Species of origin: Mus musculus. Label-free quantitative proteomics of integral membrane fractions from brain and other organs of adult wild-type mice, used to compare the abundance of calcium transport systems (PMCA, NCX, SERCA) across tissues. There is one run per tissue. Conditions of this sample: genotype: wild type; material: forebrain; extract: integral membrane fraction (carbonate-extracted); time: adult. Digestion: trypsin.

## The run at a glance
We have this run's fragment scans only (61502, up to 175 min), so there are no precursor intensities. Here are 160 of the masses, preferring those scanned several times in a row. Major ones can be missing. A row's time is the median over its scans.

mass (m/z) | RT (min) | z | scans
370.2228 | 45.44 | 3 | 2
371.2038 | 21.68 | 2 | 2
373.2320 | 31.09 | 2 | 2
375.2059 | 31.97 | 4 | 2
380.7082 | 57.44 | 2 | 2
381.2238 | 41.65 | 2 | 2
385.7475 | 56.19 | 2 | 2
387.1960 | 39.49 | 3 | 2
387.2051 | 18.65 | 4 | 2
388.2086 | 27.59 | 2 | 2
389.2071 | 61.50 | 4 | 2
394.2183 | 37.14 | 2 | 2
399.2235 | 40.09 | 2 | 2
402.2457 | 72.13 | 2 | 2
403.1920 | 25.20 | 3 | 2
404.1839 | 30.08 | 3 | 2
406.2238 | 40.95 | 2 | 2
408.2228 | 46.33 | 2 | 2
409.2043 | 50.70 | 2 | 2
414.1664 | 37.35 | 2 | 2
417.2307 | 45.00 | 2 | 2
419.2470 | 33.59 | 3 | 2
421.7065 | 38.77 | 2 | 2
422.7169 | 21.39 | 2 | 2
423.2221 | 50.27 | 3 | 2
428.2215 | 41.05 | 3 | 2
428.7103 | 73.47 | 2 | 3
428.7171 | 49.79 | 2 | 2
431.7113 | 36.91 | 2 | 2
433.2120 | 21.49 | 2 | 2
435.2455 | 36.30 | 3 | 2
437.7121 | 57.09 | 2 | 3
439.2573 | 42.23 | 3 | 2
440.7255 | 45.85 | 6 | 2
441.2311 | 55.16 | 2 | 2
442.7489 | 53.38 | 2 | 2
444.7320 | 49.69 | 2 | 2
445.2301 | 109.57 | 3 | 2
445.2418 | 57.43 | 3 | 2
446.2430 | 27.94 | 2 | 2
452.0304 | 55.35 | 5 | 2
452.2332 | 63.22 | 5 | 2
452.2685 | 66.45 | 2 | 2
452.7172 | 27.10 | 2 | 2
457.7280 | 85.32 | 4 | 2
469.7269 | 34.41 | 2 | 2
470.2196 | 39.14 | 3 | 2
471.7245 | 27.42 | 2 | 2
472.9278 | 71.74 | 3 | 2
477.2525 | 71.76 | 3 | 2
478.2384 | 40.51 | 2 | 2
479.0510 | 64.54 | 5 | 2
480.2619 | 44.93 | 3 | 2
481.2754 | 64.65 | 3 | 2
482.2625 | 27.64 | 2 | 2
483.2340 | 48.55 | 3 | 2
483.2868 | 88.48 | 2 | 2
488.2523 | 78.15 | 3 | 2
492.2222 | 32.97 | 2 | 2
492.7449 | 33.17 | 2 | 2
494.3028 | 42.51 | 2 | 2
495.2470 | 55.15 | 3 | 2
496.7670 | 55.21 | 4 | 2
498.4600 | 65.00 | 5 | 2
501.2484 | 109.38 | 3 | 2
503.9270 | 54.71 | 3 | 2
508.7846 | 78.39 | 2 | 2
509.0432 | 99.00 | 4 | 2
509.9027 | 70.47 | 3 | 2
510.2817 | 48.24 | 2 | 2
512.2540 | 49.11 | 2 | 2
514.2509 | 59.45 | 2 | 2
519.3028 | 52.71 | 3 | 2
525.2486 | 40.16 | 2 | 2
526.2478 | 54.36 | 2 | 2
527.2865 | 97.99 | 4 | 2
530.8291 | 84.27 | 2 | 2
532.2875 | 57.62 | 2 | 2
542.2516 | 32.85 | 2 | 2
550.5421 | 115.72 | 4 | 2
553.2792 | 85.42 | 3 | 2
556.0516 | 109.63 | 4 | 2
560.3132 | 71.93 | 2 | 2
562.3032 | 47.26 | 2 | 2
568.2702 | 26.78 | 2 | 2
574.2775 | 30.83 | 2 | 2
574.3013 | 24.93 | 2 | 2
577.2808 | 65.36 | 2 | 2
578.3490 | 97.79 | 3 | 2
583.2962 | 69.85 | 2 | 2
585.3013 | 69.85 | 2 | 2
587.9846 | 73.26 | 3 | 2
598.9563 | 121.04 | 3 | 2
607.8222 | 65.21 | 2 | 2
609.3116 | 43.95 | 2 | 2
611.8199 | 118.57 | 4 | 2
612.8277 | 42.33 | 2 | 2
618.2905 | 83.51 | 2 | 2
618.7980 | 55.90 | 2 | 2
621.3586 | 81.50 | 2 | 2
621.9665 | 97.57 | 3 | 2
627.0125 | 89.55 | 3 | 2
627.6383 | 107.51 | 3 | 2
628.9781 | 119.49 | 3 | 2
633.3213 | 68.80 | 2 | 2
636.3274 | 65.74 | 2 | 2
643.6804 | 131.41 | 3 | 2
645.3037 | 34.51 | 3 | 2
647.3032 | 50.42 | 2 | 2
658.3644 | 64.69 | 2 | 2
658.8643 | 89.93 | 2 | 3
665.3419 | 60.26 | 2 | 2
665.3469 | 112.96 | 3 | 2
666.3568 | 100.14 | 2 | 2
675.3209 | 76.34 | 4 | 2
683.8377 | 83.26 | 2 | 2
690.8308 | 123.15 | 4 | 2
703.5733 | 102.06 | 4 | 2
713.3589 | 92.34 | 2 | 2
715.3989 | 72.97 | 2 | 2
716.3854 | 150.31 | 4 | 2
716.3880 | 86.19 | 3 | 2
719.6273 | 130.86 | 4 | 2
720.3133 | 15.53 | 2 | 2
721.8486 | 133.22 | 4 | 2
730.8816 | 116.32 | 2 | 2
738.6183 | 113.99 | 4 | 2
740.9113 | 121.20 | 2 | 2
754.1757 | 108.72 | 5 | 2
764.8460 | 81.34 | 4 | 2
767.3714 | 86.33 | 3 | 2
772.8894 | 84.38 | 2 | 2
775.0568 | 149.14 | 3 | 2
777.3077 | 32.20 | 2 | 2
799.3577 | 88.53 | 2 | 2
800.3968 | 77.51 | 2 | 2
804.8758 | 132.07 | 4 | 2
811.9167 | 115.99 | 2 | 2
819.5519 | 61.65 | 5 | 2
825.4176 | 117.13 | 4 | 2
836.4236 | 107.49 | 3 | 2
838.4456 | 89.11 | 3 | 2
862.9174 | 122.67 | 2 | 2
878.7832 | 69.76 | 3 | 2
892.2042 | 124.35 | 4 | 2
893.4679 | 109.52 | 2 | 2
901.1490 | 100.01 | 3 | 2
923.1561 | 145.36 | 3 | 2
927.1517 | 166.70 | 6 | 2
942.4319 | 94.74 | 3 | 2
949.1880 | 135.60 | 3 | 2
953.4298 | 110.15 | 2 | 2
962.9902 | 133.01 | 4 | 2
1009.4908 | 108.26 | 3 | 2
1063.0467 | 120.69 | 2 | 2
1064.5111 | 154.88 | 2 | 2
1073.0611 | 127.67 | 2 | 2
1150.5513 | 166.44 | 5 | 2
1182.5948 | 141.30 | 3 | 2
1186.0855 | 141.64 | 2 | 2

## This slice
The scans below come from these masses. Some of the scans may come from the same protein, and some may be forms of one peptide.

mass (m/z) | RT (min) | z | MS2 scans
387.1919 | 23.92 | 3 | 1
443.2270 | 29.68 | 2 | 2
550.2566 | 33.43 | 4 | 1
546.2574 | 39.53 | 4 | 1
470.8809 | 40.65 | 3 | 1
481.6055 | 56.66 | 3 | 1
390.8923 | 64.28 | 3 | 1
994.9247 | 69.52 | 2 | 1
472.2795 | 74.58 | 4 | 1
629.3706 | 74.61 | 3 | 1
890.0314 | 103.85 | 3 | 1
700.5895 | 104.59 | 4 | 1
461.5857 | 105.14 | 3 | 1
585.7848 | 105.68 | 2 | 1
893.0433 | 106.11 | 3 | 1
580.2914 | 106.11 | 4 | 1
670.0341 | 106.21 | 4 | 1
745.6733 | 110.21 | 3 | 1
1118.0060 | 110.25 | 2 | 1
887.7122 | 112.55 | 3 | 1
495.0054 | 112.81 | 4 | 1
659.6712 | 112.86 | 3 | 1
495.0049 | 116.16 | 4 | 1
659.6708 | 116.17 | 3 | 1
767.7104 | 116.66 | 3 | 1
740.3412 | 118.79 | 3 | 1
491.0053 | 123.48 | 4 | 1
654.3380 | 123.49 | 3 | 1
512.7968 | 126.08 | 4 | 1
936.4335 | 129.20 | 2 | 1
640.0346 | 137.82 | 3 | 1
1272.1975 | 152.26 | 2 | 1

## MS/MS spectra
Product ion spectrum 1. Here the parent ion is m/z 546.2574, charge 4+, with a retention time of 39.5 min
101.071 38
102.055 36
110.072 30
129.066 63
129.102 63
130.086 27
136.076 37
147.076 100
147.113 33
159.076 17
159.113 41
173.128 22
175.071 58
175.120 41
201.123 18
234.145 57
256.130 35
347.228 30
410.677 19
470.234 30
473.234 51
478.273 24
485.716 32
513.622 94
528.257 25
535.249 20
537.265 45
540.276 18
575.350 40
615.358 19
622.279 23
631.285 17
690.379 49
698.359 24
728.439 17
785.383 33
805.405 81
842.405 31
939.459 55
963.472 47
Call: SSVTTAGHHHNNPGSGYMLSK
Match probability: 90%
Marked peaks: 147.076 a2, 129.102 y1-H2O, 129.066 internal-AG, 175.071 b2, 234.145 y2, 939.459 y9, 101.071 internal-AG-CO, 136.076 Y immonium, 256.130 b3-H2O, 785.383 y7, 147.113 y1, 842.405 y8, 470.234 y9^2+, 110.072 H immonium, 347.228 y3, 130.086 y1-NH3, 478.273 y4, 698.359 y6, 622.279 b12^2+, 173.128 internal-VT-CO, 201.123 internal-VT

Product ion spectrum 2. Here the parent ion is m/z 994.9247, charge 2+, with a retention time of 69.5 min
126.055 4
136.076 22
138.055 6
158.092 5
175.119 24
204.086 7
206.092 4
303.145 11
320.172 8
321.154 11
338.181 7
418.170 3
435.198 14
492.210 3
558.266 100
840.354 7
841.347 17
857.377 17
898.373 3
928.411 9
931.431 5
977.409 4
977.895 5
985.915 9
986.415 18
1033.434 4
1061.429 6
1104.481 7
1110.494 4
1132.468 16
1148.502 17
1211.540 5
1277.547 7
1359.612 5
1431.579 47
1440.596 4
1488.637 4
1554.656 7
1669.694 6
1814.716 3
Call: YRDNYEGYAPSDGYYR
Match probability: 99%
Marked peaks: 558.266 y4, 1431.579 b12, 175.119 y1, 136.076 Y immonium, 986.415 precursor-NH3^2+, 857.377 y7, 1148.502 y10, 841.347 b6, 1132.468 b9, 435.198 b3, 303.145 b2-NH3, 321.154 y2-NH3, 928.411 y8, 985.915 precursor-H2O^2+, 320.172 b2, 1554.656 y13, 338.181 y2, 1277.547 y11, 840.354 y7-NH3, 1061.429 b8, 1669.694 y14, 158.092 y1-NH3, 1440.596 y12, 1033.434 a8, 418.170 b3-NH3, 898.373 b7, 1814.716 b15

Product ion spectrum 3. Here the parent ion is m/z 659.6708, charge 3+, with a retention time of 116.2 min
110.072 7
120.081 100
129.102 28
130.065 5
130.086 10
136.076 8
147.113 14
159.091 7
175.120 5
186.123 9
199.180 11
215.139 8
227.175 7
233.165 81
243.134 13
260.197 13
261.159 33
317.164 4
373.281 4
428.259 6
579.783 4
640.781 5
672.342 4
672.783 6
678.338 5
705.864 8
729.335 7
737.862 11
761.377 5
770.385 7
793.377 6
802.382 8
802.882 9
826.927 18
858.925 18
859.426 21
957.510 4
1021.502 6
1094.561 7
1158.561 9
Call: FLLEMGKHDEAWM[Oxidation]ILK
Match probability: 99%
Marked peaks: 120.081 F immonium, 233.165 a2, 261.159 b2, 129.102 y1-H2O, 859.426 y14^2+ 13C, 858.925 y14^2+, 826.927 y14-CH4SO^2+, 147.113 y1, 260.197 y2, 243.134 internal-LE, 737.862 y12^2+, 199.180 internal-LL-CO, 130.086 y1-NH3, 802.882 y13^2+ 13C, 186.123 internal-GK, 1158.561 y9, 802.382 y13^2+, 215.139 internal-LE-CO, 705.864 y12-CH4SO^2+, 227.175 internal-LL, 1094.561 y9-CH4SO, 770.385 y13-CH4SO^2+, 159.091 W immonium, 110.072 H immonium, 1021.502 y8, 793.377 y13-H2O^2+, 317.164 internal-MGK, 672.342 y11^2+, 579.783 y9^2+, 373.281 y3

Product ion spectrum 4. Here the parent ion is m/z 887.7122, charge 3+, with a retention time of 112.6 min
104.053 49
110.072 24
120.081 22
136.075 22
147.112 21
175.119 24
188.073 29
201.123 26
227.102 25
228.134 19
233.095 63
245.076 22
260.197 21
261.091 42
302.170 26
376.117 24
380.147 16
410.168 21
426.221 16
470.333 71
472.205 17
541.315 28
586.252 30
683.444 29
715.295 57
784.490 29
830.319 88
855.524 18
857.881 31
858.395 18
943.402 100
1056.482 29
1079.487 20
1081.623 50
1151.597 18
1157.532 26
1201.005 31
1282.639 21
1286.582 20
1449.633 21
Call: MEDEEELAHQYETIIDEC[Carbamidomethyl]GHGR
Match probability: 99%
Marked peaks: 943.402 y8, 830.319 y7, 233.095 a2, 715.295 y6, 104.053 M immonium, 261.091 b2, 1201.005 y20^2+, 857.881 y14^2+, 586.252 y5, 1056.482 y9, 1157.532 y10, 376.117 b3, 175.119 y1, 110.072 H immonium, 245.076 internal-ED, 136.075 Y immonium, 1449.633 y12, 1286.582 y11, 472.205 y8^2+, 426.221 y4

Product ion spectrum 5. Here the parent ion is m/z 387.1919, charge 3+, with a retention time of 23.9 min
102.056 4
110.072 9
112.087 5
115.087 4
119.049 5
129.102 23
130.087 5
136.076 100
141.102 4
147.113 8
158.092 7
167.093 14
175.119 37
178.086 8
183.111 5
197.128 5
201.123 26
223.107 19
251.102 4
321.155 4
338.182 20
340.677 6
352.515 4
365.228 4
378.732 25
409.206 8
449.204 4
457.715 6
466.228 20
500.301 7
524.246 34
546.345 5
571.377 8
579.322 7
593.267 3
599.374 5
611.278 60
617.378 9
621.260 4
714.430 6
Call: DLNHGRYER
Match probability: 98%
Marked peaks: 136.076 Y immonium, 175.119 y1, 201.123 a2, 466.228 y7^2+, 110.072 H immonium, 409.206 y6^2+, 158.092 y1-NH3, 457.715 y7-NH3^2+, 340.677 y5^2+, 112.087 R-NH3 immonium, 102.056 E immonium

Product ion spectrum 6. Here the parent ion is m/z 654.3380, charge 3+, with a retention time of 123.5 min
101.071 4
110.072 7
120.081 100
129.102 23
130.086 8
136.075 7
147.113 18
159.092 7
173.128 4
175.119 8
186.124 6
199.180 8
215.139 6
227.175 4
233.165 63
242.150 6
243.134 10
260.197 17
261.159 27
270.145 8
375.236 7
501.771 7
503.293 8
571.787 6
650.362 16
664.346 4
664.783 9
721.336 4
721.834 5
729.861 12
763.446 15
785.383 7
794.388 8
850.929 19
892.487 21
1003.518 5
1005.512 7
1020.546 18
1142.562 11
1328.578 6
Relative to scan 3, this peptide measures about 16.00 Da lighter. Recurring here: scan 3's b2, y1 and y2. Moved by the same mass, divided by the ion's charge: scan 3's y8 to 1005.512, y9 to 1142.562, y9^2+ to 571.787, y11^2+ to 664.346, y12^2+ to 729.861.
Call: FLLEMGKHDEAWMILK
Match probability: 99%
Marked peaks: 120.081 F immonium, 233.165 a2, 261.159 b2, 129.102 y1-H2O, 850.929 y14^2+, 147.113 y1, 260.197 y2, 729.861 y12^2+, 1142.562 y9, 243.134 internal-LE, 503.293 b4, 130.086 y1-NH3, 199.180 internal-LL-CO, 794.388 y13^2+, 785.383 y13-H2O^2+, 110.072 H immonium, 1005.512 y8, 159.092 W immonium, 186.124 internal-GK, 571.787 y9^2+, 215.139 internal-LE-CO, 227.175 internal-LL, 664.346 y11^2+

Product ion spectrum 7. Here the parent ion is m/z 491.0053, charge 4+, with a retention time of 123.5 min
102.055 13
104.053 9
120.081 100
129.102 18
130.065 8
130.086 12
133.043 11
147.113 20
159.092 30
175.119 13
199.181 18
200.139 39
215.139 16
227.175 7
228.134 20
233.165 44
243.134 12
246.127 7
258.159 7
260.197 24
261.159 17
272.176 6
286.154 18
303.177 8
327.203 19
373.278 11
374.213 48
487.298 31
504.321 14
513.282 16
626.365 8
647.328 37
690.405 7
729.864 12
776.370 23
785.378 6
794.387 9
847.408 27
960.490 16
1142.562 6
The same neutral mass as scan 6, at another charge and at about the same time. The peaks in common include that scan's b2, y1, y2, y9, y12^2+ and y13^2+.
Call: FLLEMGKHDEAWMILK
Match probability: 99%
Marked peaks: 120.081 F immonium, 233.165 a2, 487.298 y4-NH3, 159.092 W immonium, 260.197 y2, 147.113 y1, 129.102 y1-H2O, 199.181 internal-LL-CO, 261.159 b2, 215.139 internal-LE-CO, 504.321 y4, 102.055 E immonium, 130.086 y1-NH3, 243.134 internal-LE, 729.864 y12^2+, 373.278 y3, 794.387 y13^2+, 104.053 M immonium, 227.175 internal-LL, 690.405 y5, 1142.562 y9, 785.378 y13-H2O^2+
Another precursor seems to contribute: NIVWIAEC[Carbamidomethyl]IAQR, 3+, precursor 491.59. Ions: 175.119 y1, 228.134 b2, 303.177 y2, 327.203 b3, 374.213 y3, 513.282 b4, 626.365 b5, 647.328 y5, 776.370 y6, 847.408 y7, 960.490 y8

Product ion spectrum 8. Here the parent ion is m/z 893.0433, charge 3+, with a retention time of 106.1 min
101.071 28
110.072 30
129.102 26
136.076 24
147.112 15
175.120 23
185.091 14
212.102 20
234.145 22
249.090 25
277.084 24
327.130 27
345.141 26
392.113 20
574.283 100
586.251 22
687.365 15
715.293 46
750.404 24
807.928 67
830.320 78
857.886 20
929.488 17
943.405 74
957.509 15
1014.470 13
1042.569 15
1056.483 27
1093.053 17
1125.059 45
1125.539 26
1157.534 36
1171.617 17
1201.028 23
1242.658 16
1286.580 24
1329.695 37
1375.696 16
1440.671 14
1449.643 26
Compared with scan 4, this peptide measures about 15.99 Da heavier. Recurring here: scan 4's y7, y8, y9, y10, y11, y12, y14^2+ and y20^2+. Shifted by that mass: that scan's b2 to 277.084, b3 to 392.113.
Call: M[Oxidation]EDEEELAHQYETIIDEC[Carbamidomethyl]GHGR
Match probability: 99%
Marked peaks: 830.320 y7, 943.405 y8, 715.293 y6, 1157.534 y10, 110.072 H immonium, 101.071 Q immonium, 1056.483 y9, 1449.643 y12, 249.090 a2, 277.084 b2, 1286.580 y11, 136.076 Y immonium, 175.120 y1, 1201.028 y20^2+, 586.251 y5, 857.886 y14^2+, 392.113 b3, 1014.470 y17^2+

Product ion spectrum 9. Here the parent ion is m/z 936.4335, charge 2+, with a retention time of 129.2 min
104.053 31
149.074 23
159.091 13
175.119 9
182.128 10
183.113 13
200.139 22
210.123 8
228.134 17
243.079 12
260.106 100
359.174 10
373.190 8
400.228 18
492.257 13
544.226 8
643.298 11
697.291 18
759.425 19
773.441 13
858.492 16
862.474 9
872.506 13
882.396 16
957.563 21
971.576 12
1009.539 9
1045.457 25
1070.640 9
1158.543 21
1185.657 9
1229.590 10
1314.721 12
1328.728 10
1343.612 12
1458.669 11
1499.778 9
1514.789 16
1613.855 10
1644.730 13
Call: QVWDNALYC[Carbamidomethyl]VMGPYR
Match probability: 99%
Marked peaks: 104.053 M immonium, 1045.457 y8, 200.139 a2, 1158.543 y9, 697.291 b6-NH3, 228.134 b2, 882.396 y7, 492.257 y4, 1644.730 y13, 159.091 W immonium, 1343.612 y11, 1229.590 y10, 175.119 y1, 210.123 b2-H2O
Another precursor seems to contribute: MQINAEEVVVGDLVEVK, 2+, precursor 936.49. Ions: 260.106 b2, 373.190 b3, 759.425 y7, 858.492 y8, 957.563 y9, 1314.721 y12

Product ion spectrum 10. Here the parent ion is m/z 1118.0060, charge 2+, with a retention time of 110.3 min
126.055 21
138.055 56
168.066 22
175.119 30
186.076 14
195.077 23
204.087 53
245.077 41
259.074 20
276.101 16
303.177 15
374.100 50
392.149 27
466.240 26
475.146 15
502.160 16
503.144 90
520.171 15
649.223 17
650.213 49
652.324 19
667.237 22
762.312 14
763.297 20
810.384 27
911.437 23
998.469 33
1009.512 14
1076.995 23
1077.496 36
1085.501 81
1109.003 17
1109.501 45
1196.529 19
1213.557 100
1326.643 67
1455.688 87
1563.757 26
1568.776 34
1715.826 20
Call: QM[Oxidation]DEFIEIQSSTGTWYQR
Match probability: 99%
Marked peaks: 1213.557 y10, 503.144 b4-NH3, 1455.688 y12, 1085.501 y9, 1326.643 y11, 374.100 b3-NH3, 650.213 b5-NH3, 1109.501 precursor-NH3^2+, 245.077 internal-DE, 1568.776 y13, 998.469 y8, 175.119 y1, 810.384 y6, 466.240 y3, 911.437 y7, 667.237 b5, 1715.826 y14, 763.297 b6-NH3, 259.074 b2-NH3, 1196.529 y10-NH3, 652.324 y4, 1109.003 precursor-H2O^2+, 649.223 b5-H2O, 502.160 b4-H2O, 276.101 b2, 303.177 y2, 520.171 b4, 762.312 b6-H2O

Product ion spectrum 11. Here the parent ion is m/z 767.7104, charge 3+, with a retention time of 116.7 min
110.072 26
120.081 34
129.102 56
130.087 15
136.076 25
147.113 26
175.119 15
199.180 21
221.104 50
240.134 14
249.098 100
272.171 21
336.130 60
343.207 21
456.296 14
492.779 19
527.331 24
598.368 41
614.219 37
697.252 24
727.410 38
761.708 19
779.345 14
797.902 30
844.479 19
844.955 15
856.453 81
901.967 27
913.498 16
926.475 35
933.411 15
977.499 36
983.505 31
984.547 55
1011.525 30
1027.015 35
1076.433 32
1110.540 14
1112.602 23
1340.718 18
Call: [Gln->pyro-Glu]-QHSYDTFVDLQKEEAALAPR
Match probability: 99%
Marked peaks: 249.098 b2, 856.453 y8, 336.130 b3, 984.547 y9, 221.104 a2, 598.368 y6, 727.410 y7, 614.219 b5, 1027.015 y18^2+, 120.081 F immonium, 1076.433 b9, 983.505 y17^2+, 901.967 y16^2+, 110.072 H immonium, 136.076 Y immonium, 697.252 b6-H2O, 527.331 y5, 1112.602 y10, 272.171 y2, 343.207 y3, 761.708 precursor-H2O^3+, 492.779 y9^2+, 1340.718 y12, 175.119 y1, 456.296 y4, 779.345 b13-NH3^2+

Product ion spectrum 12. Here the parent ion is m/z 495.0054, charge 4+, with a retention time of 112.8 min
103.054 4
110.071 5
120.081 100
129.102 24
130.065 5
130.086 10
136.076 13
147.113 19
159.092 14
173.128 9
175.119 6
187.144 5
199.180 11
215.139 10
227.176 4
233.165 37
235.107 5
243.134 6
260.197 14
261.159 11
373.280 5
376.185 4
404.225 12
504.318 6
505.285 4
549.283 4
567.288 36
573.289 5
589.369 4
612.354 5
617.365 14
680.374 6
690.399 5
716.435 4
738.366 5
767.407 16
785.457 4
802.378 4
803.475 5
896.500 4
The same neutral mass as scan 3, in a different charge state, but 3 min earlier. A modification may sit on another residue here, which would move the fragments between the two sites. Shared peaks include that scan's b2, y1, y2, y3 and y13^2+.
Call: FLLEM[Oxidation]GKHDEAWMILK
Match probability: 90%
Marked peaks: 120.081 F immonium, 233.165 a2, 129.102 y1-H2O, 147.113 y1, 159.092 W immonium, 260.197 y2, 199.180 internal-LL-CO, 261.159 b2, 215.139 internal-LE-CO, 130.086 y1-NH3, 243.134 internal-LE, 504.318 y4, 373.280 y3, 110.071 H immonium, 187.144 y3^2+, 690.399 y5, 227.176 internal-LL, 802.378 y13^2+
Another precursor seems to contribute: KLDFLVSIYTQR, 3+, precursor 494.95. Ions: 175.119 y1, 404.225 y3, 567.288 y4, 617.365 b5, 680.374 y5, 716.435 b6, 767.407 y6

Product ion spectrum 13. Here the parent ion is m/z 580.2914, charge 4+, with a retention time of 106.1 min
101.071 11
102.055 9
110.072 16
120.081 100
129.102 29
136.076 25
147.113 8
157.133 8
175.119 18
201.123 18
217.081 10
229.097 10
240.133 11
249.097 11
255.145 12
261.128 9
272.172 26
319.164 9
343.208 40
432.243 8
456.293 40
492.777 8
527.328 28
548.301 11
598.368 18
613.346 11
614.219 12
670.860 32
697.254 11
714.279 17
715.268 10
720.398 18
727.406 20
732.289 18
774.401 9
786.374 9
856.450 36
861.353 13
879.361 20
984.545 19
Relative to scan 11, the neutral mass is about 17.03 Da heavier. Recurring here: that scan's y3, y4, y5, y6, y7, y8, y9 and y9^2+.
Call: QHSYDTFVDLQKEEAALAPR
Match probability: 99%
Marked peaks: 120.081 F immonium, 343.208 y3, 456.293 y4, 856.450 y8, 670.860 y12^2+, 527.328 y5, 272.172 y2, 136.076 Y immonium, 727.406 y7, 879.361 b7, 984.545 y9, 598.368 y6, 175.119 y1, 732.289 b6, 720.398 y13^2+, 714.279 b6-H2O, 110.072 H immonium, 861.353 b7-H2O, 614.219 b5-NH3, 255.145 y2-NH3, 101.071 a1, 613.346 y11^2+, 249.097 b2-NH3, 217.081 internal-DT, 715.268 b6-NH3, 102.055 E immonium, 492.777 y9^2+

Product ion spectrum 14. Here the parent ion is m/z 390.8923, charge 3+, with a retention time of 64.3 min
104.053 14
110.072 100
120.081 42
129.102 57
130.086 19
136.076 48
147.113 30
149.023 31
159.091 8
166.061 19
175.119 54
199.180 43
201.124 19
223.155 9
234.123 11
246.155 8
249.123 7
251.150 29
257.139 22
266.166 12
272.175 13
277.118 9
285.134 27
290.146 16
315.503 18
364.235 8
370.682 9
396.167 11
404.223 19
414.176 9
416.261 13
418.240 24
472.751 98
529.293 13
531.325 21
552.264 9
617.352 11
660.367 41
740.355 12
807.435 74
Call: IIHFEIKDR
Match probability: 99%
Marked peaks: 110.072 H immonium, 472.751 y7^2+, 807.435 y6, 175.119 y1, 199.180 a2, 120.081 F immonium, 660.367 y5, 251.150 internal-IH, 285.134 internal-HF, 418.240 y3, 257.139 internal-HF-CO, 531.325 y4, 404.223 y6^2+, 315.503 y7^3+, 290.146 y2, 529.293 y8^2+, 266.166 y4^2+, 396.167 internal-HFE-H2O, 277.118 internal-FE, 414.176 internal-HFE, 223.155 internal-IH-CO, 364.235 b3, 249.123 internal-FE-CO

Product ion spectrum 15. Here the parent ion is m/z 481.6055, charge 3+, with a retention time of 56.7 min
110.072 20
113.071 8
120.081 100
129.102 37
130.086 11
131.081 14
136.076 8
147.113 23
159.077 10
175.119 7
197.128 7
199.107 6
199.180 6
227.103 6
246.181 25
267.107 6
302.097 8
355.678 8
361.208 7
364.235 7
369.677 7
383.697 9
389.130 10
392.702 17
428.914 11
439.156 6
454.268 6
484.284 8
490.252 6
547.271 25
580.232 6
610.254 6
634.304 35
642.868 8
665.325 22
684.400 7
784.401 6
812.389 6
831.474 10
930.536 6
Call: GTPEKVFTVSHIK
Match probability: 99%
Marked peaks: 120.081 F immonium, 129.102 y1-H2O, 147.113 y1, 110.072 H immonium, 131.081 a2, 130.086 y1-NH3, 428.914 y11^3+, 831.474 y7, 159.077 b2, 484.284 y4, 642.868 y11^2+, 684.400 y6, 227.103 internal-PE, 454.268 internal-PEKV, 199.107 internal-TP, 930.536 y8

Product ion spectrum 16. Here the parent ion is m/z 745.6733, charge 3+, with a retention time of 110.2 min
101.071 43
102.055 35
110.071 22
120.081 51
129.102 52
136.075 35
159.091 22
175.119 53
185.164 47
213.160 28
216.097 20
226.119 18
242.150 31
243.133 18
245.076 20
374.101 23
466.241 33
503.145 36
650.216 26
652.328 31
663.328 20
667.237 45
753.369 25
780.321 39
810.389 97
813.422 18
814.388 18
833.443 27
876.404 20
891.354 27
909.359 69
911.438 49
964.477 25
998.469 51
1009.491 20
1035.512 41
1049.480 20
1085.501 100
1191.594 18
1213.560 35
The same neutral mass as scan 10, in a different charge state and at about the same time. Recurring here: scan 10's b5, y1, y3, y6, y7, y8, y9 and y10.
Call: QM[Oxidation]DEFIEIQSSTGTWYQR
Match probability: 99%
Marked peaks: 1085.501 y9, 810.389 y6, 909.359 b7, 175.119 y1, 120.081 F immonium, 998.469 y8, 911.438 y7, 667.237 b5, 101.071 a1, 780.321 b6, 503.145 b4-NH3, 1213.560 y10, 102.055 E immonium, 136.075 Y immonium, 466.241 y3, 242.150 internal-IQ, 891.354 b7-H2O, 650.216 b5-NH3, 753.369 y5, 374.101 b3-NH3, 159.091 W immonium, 245.076 internal-DE, 216.097 internal-QS, 243.133 internal-IE

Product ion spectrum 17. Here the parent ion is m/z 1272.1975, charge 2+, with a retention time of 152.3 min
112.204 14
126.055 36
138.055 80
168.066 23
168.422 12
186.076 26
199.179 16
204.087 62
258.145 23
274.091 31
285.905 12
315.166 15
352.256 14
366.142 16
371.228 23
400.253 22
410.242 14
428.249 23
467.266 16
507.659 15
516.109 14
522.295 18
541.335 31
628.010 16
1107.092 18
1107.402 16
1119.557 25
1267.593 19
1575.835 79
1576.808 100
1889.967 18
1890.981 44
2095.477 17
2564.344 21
Call: LISGIGIGGSLPIVFAYFSEFLSR
Match probability: 90%
Marked peaks: 1575.835 y13, 541.335 b6, 1119.557 y9, 371.228 b4, 258.145 internal-ISG, 522.295 y4, 1107.092 y21-NH3^2+, 1889.967 y17, 199.179 a2, 315.166 internal-SGIG

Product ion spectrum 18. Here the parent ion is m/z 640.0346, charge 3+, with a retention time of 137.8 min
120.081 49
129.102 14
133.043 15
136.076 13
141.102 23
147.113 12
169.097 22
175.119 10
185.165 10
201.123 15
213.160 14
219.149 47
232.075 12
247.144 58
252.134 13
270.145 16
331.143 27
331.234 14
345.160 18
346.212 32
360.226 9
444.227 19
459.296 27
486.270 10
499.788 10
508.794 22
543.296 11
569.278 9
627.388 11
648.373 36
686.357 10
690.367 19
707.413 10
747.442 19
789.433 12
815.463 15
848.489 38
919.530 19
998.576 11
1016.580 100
Call: VFVIVC[Carbamidomethyl]ALPATVSMVALK
Match probability: 99%
Marked peaks: 1016.580 y10, 247.144 b2, 120.081 F immonium, 219.149 a2, 848.489 y8, 648.373 y6, 346.212 b3, 459.296 b4, 331.143 internal-VC[Carbamidomethyl]A, 141.102 internal-PA-CO, 508.794 y10^2+, 169.097 internal-PA, 747.442 y7, 919.530 y9, 444.227 internal-IVC[Carbamidomethyl]A, 345.160 internal-C[Carbamidomethyl]AL, 270.145 internal-PAT, 201.123 internal-TV, 133.043 C(cam) immonium, 213.160 internal-VI, 331.234 y3, 129.102 y1-H2O, 252.134 internal-PAT-H2O, 789.433 b7, 232.075 internal-C[Carbamidomethyl]A, 147.113 y1, 998.576 y10-H2O, 185.165 internal-VI-CO, 499.788 y10-H2O^2+, 360.226 internal-FVI

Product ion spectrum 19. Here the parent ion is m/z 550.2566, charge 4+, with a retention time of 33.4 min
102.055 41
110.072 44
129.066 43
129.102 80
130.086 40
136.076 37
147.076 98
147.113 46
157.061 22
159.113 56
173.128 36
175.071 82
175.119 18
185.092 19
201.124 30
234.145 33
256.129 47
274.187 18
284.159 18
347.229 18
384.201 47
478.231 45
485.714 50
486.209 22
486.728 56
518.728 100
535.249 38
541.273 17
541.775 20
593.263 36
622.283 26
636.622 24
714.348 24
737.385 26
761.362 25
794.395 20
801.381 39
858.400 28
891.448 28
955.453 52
Relative to scan 1, this peptide measures about 16.00 Da heavier. Recurring here: that scan's b2, b12^2+, y1, y2 and y3. Shifted by that mass, divided by the ion's charge: that scan's y6 to 714.348, y7 to 801.381, y8 to 858.400, y9 to 955.453, y9^2+ to 478.231.
Call: SSVTTAGHHHNNPGSGYM[Oxidation]LSK
Match probability: 90%
Marked peaks: 147.076 a2, 175.071 b2, 129.102 y1-H2O, 955.453 y9, 256.129 b3-H2O, 147.113 y1, 478.231 y9^2+, 110.072 H immonium, 129.066 internal-AG, 130.086 y1-NH3, 801.381 y7, 535.249 y10^2+, 136.076 Y immonium, 173.128 internal-VT-CO, 234.145 y2, 201.124 internal-VT, 858.400 y8, 737.385 y7-CH4SO, 622.283 b12^2+, 714.348 y6, 157.061 b2-H2O, 347.229 y3

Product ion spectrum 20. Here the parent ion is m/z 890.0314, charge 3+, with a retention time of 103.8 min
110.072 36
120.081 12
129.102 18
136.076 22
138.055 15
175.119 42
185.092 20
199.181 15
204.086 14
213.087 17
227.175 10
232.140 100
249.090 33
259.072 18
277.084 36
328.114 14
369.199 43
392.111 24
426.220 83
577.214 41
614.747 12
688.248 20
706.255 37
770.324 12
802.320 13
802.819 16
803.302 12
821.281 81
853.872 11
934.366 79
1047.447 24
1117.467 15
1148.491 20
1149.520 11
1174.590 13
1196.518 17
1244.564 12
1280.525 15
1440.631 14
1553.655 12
Compared with scan 8, this peptide measures about 9.04 Da lighter. The peaks in common include that scan's b2, b3 and y1. Shifted by that mass: scan 8's y5 to 577.214, y6 to 706.255, y7 to 821.281, y8 to 934.366, y9 to 1047.447.
Call: M[Oxidation]EDEEELAHQYETIIDEC[Trioxidation]GHGR
Match probability: 90%
Marked peaks: 232.140 y2, 426.220 y4, 821.281 y7, 934.366 y8, 369.199 y3, 175.119 y1, 577.214 y5, 706.255 y6, 277.084 b2, 110.072 H immonium, 249.090 a2, 392.111 b3, 1047.447 y9, 136.076 Y immonium, 1148.491 y10, 688.248 y6-H2O, 259.072 b2-H2O, 213.087 b2-CH4SO, 802.819 b13-H2O^2+ 13C, 199.181 internal-II-CO, 328.114 b3-CH4SO, 802.320 b13-H2O^2+, 614.747 b10^2+, 227.175 internal-II

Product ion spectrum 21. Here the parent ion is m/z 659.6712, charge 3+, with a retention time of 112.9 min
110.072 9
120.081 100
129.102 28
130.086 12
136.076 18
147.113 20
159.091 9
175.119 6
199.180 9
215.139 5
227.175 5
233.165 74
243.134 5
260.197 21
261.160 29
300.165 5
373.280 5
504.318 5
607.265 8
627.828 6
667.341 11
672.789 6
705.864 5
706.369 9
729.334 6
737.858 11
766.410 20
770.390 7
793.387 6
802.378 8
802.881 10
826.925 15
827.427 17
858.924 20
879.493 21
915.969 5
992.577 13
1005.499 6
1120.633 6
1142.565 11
The same neutral mass as scan 12, in a different charge state and at about the same time. The peaks in common include scan 12's b2, y1, y2, y3, y4 and y13^2+.
Call: FLLEM[Oxidation]GKHDEAWMILK
Match probability: 99%
Marked peaks: 120.081 F immonium, 233.165 a2, 261.160 b2, 129.102 y1-H2O, 260.197 y2, 858.924 y14^2+, 147.113 y1, 827.427 y14-CH4SO^2+ 13C, 826.925 y14-CH4SO^2+, 130.086 y1-NH3, 1142.565 y9, 737.858 y12^2+, 802.881 y13^2+ 13C, 199.180 internal-LL-CO, 110.072 H immonium, 159.091 W immonium, 706.369 y12-CH4SO^2+ 13C, 802.378 y13^2+, 1005.499 y8, 243.134 internal-LE, 227.175 internal-LL, 373.280 y3, 705.864 y12-CH4SO^2+, 215.139 internal-LE-CO, 504.318 y4
Another precursor seems to contribute: GAAGALLVYDITR, 2+, precursor 660.37. Ions: 175.119 y1, 667.341 y5, 766.410 y6, 879.493 y7, 992.577 y8, 1120.633 y10

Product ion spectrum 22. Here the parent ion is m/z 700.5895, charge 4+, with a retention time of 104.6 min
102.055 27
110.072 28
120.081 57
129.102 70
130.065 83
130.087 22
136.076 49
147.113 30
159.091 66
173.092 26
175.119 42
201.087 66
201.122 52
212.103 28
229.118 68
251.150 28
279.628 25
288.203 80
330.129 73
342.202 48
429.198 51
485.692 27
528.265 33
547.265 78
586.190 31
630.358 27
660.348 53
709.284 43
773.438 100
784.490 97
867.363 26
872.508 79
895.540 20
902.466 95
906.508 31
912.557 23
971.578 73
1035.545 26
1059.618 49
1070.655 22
Call: LHGDDNGWTPNLDSNKEYLQVDLR
Match probability: 90%
Marked peaks: 902.466 y15^2+, 288.203 y2, 159.091 W immonium, 136.076 Y immonium, 709.284 b7, 175.119 y1, 906.508 y7, 251.150 b2, 110.072 H immonium, 212.103 b4^2+, 630.358 y5, 102.055 E immonium, 1035.545 y8

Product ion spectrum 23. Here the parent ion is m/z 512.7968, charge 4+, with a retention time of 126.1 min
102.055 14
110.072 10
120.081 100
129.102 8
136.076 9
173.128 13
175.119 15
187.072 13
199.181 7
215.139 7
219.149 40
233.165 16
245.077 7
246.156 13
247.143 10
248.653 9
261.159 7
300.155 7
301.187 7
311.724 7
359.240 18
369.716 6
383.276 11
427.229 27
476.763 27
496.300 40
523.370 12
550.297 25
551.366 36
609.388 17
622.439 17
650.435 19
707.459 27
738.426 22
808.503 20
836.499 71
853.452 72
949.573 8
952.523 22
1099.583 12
Call: LLRPAVGEIFVDELHLAR
Match probability: 99%
Marked peaks: 120.081 F immonium, 853.452 y7, 836.499 b8, 496.300 y4, 219.149 internal-FV-CO, 551.366 b5, 707.459 b7, 427.229 y7^2+, 476.763 y8^2+, 550.297 y9^2+, 738.426 y6, 952.523 y8, 808.503 a8, 650.435 b6, 359.240 y3, 609.388 y5, 622.439 a6, 233.165 internal-IF-CO, 175.119 y1, 102.055 E immonium, 246.156 y2, 187.072 internal-GE, 1099.583 y9, 523.370 a5, 383.276 b3, 247.143 internal-FV, 110.072 H immonium, 248.653 y4^2+, 245.077 internal-DE, 261.159 internal-IF, 199.181 a2, 300.155 internal-GEI, 369.716 y6^2+

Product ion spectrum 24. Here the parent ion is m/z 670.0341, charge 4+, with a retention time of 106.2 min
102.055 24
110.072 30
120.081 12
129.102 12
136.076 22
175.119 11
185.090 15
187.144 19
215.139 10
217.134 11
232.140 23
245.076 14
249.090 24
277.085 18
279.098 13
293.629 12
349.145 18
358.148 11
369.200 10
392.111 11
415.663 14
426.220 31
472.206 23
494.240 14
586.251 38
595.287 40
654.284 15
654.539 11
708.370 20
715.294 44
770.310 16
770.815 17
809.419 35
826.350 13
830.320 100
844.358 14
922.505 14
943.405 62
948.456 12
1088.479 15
Same neutral mass as scan 8, at another charge and at about the same time. Shared peaks include scan 8's b2, b3, y1, y5, y6, y7 and y8.
Call: M[Oxidation]EDEEELAHQYETIIDEC[Carbamidomethyl]GHGR
Match probability: 90%
Marked peaks: 830.320 y7, 943.405 y8, 715.294 y6, 586.251 y5, 426.220 y4, 110.072 H immonium, 249.090 a2, 102.055 E immonium, 232.140 y2, 472.206 y8^2+, 136.076 Y immonium, 187.144 internal-TI-CO, 277.085 b2, 349.145 y6-H2O^2+, 245.076 internal-ED, 415.663 y7^2+, 293.629 y5^2+, 175.119 y1, 358.148 y6^2+, 392.111 b3, 369.200 y3, 215.139 internal-TI
Another precursor seems to contribute: VHYENNSPFLTITSMTR, 3+, precursor 670.66. Ions: 494.240 y4, 595.287 y5, 708.370 y6, 809.419 y7, 844.358 b7, 922.505 y8, 1088.479 b9

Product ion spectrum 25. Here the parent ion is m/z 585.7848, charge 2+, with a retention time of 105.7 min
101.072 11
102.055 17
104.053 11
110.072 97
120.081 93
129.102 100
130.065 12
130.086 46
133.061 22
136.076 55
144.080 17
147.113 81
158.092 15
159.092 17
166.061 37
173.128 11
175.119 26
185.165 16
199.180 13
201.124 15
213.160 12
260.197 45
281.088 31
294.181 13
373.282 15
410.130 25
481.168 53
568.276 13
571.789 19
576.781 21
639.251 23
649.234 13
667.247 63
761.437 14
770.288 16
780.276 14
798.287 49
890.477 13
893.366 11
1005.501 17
Relative to scan 7, this peptide measures about 790.44 Da lighter. Recurring here: that scan's y1, y2 and y3.
Call: [Formyl]-HDEAWMILK
Match probability: 90%
Marked peaks: 129.102 y1-H2O, 110.072 H immonium, 147.113 y1, 667.247 b5, 481.168 b4, 798.287 b6, 130.086 y1-NH3, 260.197 y2, 166.061 b1, 281.088 b2, 410.130 b3, 639.251 a5, 576.781 precursor-H2O^2+, 159.092 W immonium, 1005.501 y8, 102.055 E immonium, 770.288 a6, 373.282 y3, 761.437 y6, 780.276 b6-H2O, 649.234 b5-H2O, 890.477 y7, 893.366 b7-H2O, 104.053 M immonium

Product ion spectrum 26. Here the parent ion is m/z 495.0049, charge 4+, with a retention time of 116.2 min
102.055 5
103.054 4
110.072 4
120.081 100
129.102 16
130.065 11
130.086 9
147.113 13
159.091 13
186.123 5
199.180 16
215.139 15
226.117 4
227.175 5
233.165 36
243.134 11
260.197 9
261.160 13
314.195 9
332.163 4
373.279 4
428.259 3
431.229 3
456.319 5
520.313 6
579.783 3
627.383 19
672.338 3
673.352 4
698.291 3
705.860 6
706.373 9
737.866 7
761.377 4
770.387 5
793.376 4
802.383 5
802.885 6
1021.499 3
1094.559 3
Same neutral mass as scan 3, at another charge and at about the same time. Recurring here: that scan's y1, y2, y3, y8, y9^2+, y11^2+, y12^2+ and y13^2+.
Call: FLLEMGKHDEAWM[Oxidation]ILK
Match probability: 99%
Marked peaks: 120.081 F immonium, 233.165 a2, 199.180 internal-LL-CO, 129.102 y1-H2O, 215.139 internal-LE-CO, 261.160 b2, 147.113 y1, 159.091 W immonium, 243.134 internal-LE, 130.086 y1-NH3, 260.197 y2, 737.866 y12^2+, 802.885 y13^2+ 13C, 520.313 y4, 705.860 y12-CH4SO^2+, 227.175 internal-LL, 802.383 y13^2+, 456.319 y4-CH4SO, 102.055 E immonium, 186.123 internal-GK, 770.387 y13-CH4SO^2+, 110.072 H immonium, 373.279 y3, 793.376 y13-H2O^2+, 1021.499 y8, 579.783 y9^2+, 1094.559 y9-CH4SO, 672.338 y11^2+

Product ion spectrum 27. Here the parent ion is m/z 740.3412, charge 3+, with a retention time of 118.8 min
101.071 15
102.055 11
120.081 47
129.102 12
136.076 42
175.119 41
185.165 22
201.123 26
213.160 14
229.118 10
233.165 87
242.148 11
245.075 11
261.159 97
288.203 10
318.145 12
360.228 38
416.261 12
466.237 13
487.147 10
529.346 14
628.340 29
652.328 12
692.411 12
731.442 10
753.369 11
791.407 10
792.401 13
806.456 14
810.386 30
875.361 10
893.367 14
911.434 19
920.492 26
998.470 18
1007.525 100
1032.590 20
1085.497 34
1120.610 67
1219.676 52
Against scan 10, the neutral mass is about 16.00 Da lighter. The peaks in common include scan 10's y1, y3, y4, y6, y7, y8 and y9.
Call: QMDEFIEIQSSTGTWYQR
Match probability: 99%
Marked peaks: 120.081 F immonium, 136.076 Y immonium, 175.119 y1, 1085.497 y9, 810.386 y6, 911.434 y7, 998.470 y8, 101.071 a1, 893.367 b7, 466.237 y3, 318.145 y4-NH3^2+, 652.328 y4, 102.055 E immonium, 753.369 y5, 487.147 b4-NH3, 875.361 b7-H2O
Another precursor seems to contribute: FIVLSNNYLQIR, 2+, precursor 740.42. Ions: 261.159 b2, 288.203 y2, 360.228 b3, 416.261 y3, 529.346 y4, 692.411 y5, 920.492 y7, 1007.525 y8, 1120.610 y9, 1219.676 y10

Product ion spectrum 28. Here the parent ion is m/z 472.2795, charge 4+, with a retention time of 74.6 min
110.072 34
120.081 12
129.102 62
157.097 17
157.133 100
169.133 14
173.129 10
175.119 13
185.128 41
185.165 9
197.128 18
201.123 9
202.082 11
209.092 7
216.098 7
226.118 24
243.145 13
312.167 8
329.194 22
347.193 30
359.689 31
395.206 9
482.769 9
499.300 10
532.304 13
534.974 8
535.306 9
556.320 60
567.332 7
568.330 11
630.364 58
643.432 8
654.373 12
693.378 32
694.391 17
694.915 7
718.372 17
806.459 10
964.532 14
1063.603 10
Call: ALVTNKPVVSALHGAVPGR
Match probability: 99%
Marked peaks: 157.133 a2, 556.320 y6, 630.364 y13^2+, 185.128 b2, 110.072 H immonium, 693.378 y7, 347.193 y7^2+, 329.194 y3, 197.128 internal-PV, 169.133 internal-PV-CO, 964.532 y10, 175.119 y1, 532.304 y11^2+, 243.145 internal-NK, 499.300 y5, 806.459 y8, 1063.603 y11, 173.129 internal-VT-CO, 482.769 y10^2+, 201.123 internal-VT, 535.306 y16^3+ 13C, 312.167 y3-NH3, 534.974 y16^3+, 216.098 internal-TN

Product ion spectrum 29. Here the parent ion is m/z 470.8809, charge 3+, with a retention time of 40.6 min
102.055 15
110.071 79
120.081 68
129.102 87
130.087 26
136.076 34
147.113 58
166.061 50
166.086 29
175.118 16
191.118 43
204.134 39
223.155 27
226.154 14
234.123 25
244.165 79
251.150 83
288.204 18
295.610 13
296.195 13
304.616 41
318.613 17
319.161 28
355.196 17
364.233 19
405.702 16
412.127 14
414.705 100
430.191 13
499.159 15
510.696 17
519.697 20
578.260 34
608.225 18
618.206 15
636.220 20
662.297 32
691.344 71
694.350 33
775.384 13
Call: AFN[Deamidated]GSSNGHVYEK
Match probability: 25%
Next best: AFNGSSN[Deamidated]GHVYEK (25%)
Marked peaks for the first candidate: 414.705 y7-H2O^2+, 129.102 y1-H2O, 110.071 H immonium, 120.081 F immonium, 147.113 y1, 191.118 a2, 136.076 Y immonium, 130.087 y1-NH3, 102.055 E immonium

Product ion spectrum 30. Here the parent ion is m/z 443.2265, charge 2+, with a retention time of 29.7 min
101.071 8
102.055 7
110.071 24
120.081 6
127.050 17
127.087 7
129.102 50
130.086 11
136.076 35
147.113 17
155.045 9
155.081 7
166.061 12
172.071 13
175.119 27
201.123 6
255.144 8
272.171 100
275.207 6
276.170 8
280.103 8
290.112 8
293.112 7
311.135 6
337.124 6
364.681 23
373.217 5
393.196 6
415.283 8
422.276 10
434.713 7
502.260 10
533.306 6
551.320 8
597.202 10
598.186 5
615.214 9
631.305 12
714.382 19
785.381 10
Call: GNYEFKK
Match probability: 99%
Marked peaks: 129.102 y1-H2O, 136.076 Y immonium, 714.382 y5, 147.113 y1, 172.071 b2, 130.086 y1-NH3, 422.276 y3, 155.045 b2-NH3, 551.320 y4, 434.713 precursor-NH3^2+, 102.055 E immonium, 275.207 y2, 120.081 F immonium, 533.306 y4-H2O

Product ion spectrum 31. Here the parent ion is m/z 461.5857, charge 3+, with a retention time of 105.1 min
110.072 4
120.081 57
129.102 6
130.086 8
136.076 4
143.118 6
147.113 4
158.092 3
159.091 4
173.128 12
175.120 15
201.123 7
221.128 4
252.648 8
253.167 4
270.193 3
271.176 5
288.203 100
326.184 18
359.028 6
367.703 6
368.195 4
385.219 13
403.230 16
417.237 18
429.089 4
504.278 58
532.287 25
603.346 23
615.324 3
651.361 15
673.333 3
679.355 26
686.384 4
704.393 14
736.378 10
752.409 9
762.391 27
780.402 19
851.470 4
Call: LRDFFTVTDLR
Match probability: 99%
Marked peaks: 288.203 y2, 504.278 y4, 120.081 F immonium, 762.391 b6-H2O, 679.355 b5, 532.287 b4, 603.346 y5, 780.402 b6, 403.230 y3, 651.361 a5, 175.120 y1, 704.393 y6, 385.219 b3, 173.128 internal-TV-CO, 752.409 a6, 201.123 internal-TV, 271.176 y2-NH3, 253.167 b2-NH3, 368.195 b3-NH3, 686.384 y6-H2O, 158.092 y1-NH3, 270.193 b2

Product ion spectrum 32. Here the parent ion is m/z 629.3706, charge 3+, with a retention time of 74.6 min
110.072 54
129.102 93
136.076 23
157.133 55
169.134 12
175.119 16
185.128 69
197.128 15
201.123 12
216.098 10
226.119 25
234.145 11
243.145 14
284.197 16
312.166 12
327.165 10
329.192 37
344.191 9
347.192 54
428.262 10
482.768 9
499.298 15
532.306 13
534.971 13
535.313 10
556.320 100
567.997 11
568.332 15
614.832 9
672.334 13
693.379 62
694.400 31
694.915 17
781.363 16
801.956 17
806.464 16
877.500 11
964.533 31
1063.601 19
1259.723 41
Same neutral mass as scan 28, at another charge and at about the same time. The peaks in common include scan 28's y7, y7^2+, y8, y10, y10^2+, y11, y11^2+ and y16^3+.
Call: ALVTNKPVVSALHGAVPGR
Match probability: 99%
Marked peaks: 556.320 y6, 185.128 b2, 693.379 y7, 157.133 a2, 347.192 y7^2+, 110.072 H immonium, 1259.723 y13, 329.192 y3, 964.533 y10, 694.400 b14^2+, 1063.601 y11, 801.956 y16^2+, 175.119 y1, 806.464 y8, 284.197 b3, 568.332 y17^3+ 13C, 499.298 y5, 197.128 internal-PV, 243.145 internal-NK, 534.971 y16^3+, 532.306 y11^2+, 169.134 internal-PV-CO, 201.123 internal-VT, 312.166 y3-NH3, 877.500 y9, 567.997 y17^3+, 428.262 y4, 216.098 internal-TN, 344.191 internal-TNK, 482.768 y10^2+

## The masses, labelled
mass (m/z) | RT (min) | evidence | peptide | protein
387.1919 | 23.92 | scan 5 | DLNHGRYER | Abcd3
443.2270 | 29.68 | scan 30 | GNYEFKK | Abcd3
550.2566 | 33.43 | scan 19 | SSVTTAGHHHNNPGSGYM[Oxidation]LSK | Grin2b
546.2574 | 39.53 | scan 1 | SSVTTAGHHHNNPGSGYMLSK | Grin2b
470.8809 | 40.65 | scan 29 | AFN[Deamidated]GSSNGHVYEK (only a guess) | Grin2b, if the peptide is right
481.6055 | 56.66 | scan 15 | GTPEKVFTVSHIK | Sv2b
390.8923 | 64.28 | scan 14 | IIHFEIKDR | Ntng1
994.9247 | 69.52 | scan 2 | YRDNYEGYAPSDGYYR | Sv2b
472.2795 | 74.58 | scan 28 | ALVTNKPVVSALHGAVPGR | Grin2b
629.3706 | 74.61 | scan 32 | ALVTNKPVVSALHGAVPGR | Grin2b
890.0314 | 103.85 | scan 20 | M[Oxidation]EDEEELAHQYETIIDEC[Trioxidation]GHGR | Sv2b
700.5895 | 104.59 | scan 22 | LHGDDNGWTPNLDSNKEYLQVDLR | Nrp2
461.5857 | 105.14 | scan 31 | LRDFFTVTDLR | Ntng1
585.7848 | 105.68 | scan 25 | [Formyl]-HDEAWMILK | Sv2b (or a close relative)
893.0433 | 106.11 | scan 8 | M[Oxidation]EDEEELAHQYETIIDEC[Carbamidomethyl]GHGR | Sv2b
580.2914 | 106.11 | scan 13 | QHSYDTFVDLQKEEAALAPR | Grin2b
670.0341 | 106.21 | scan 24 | M[Oxidation]EDEEELAHQYETIIDEC[Carbamidomethyl]GHGR | Sv2b
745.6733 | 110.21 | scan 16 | QM[Oxidation]DEFIEIQSSTGTWYQR | Sv2b
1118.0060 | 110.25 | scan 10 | QM[Oxidation]DEFIEIQSSTGTWYQR | Sv2b
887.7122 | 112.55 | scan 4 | MEDEEELAHQYETIIDEC[Carbamidomethyl]GHGR | Sv2b
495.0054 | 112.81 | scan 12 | FLLEM[Oxidation]GKHDEAWMILK | Sv2b
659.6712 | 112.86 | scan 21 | FLLEM[Oxidation]GKHDEAWMILK | Sv2b
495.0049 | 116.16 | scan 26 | FLLEMGKHDEAWM[Oxidation]ILK | Sv2b
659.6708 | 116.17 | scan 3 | FLLEMGKHDEAWM[Oxidation]ILK | Sv2b
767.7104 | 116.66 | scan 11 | [Gln->pyro-Glu]-QHSYDTFVDLQKEEAALAPR | Grin2b
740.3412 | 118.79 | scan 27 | QMDEFIEIQSSTGTWYQR | Sv2b
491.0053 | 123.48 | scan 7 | FLLEMGKHDEAWMILK | Sv2b
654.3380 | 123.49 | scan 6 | FLLEMGKHDEAWMILK | Sv2b
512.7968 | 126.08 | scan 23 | LLRPAVGEIFVDELHLAR | Ntng1
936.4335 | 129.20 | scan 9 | QVWDNALYC[Carbamidomethyl]VMGPYR | Sv2b
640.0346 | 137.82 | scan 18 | VFVIVC[Carbamidomethyl]ALPATVSMVALK | Sv2b
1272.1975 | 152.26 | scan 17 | LISGIGIGGSLPIVFAYFSEFLSR | Sv2b

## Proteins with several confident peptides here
- Scans 1, 11, 13, 19, 28 and 32: 3 peptides of Glutamate receptor ionotropic, NMDA 2B (Grin2b, Q01097). These scans cover residues 1301-1320, 1353-1373 and 1421-1439 of its 1482 residues. Scan 29 may belong here too.
- Scans 2, 3, 4, 6, 7, 8, 9, 10, 12, 15, 16, 17, 18, 20, 21, 24, 25, 26 and 27: 9 peptides of Synaptic vesicle glycoprotein 2B (Sv2b, Q8BG39). These scans cover residues 6-21, 85-106, 206-229, 278-295, 303-318, 329-341, 345-362 and 373-387 of its 683 residues. 1 of the peptides could also come from a close relative.
- Scans 5 and 30: 2 peptides of ATP-binding cassette sub-family D member 3 (Abcd3, P55096). These scans cover residues 400-408 and 643-649 of its 659 residues.
- Scans 14, 23 and 31: 3 peptides of Netrin-G1 (Ntng1, Q8R4G0). These scans cover residues 220-228, 253-263 and 266-283 of its 539 residues.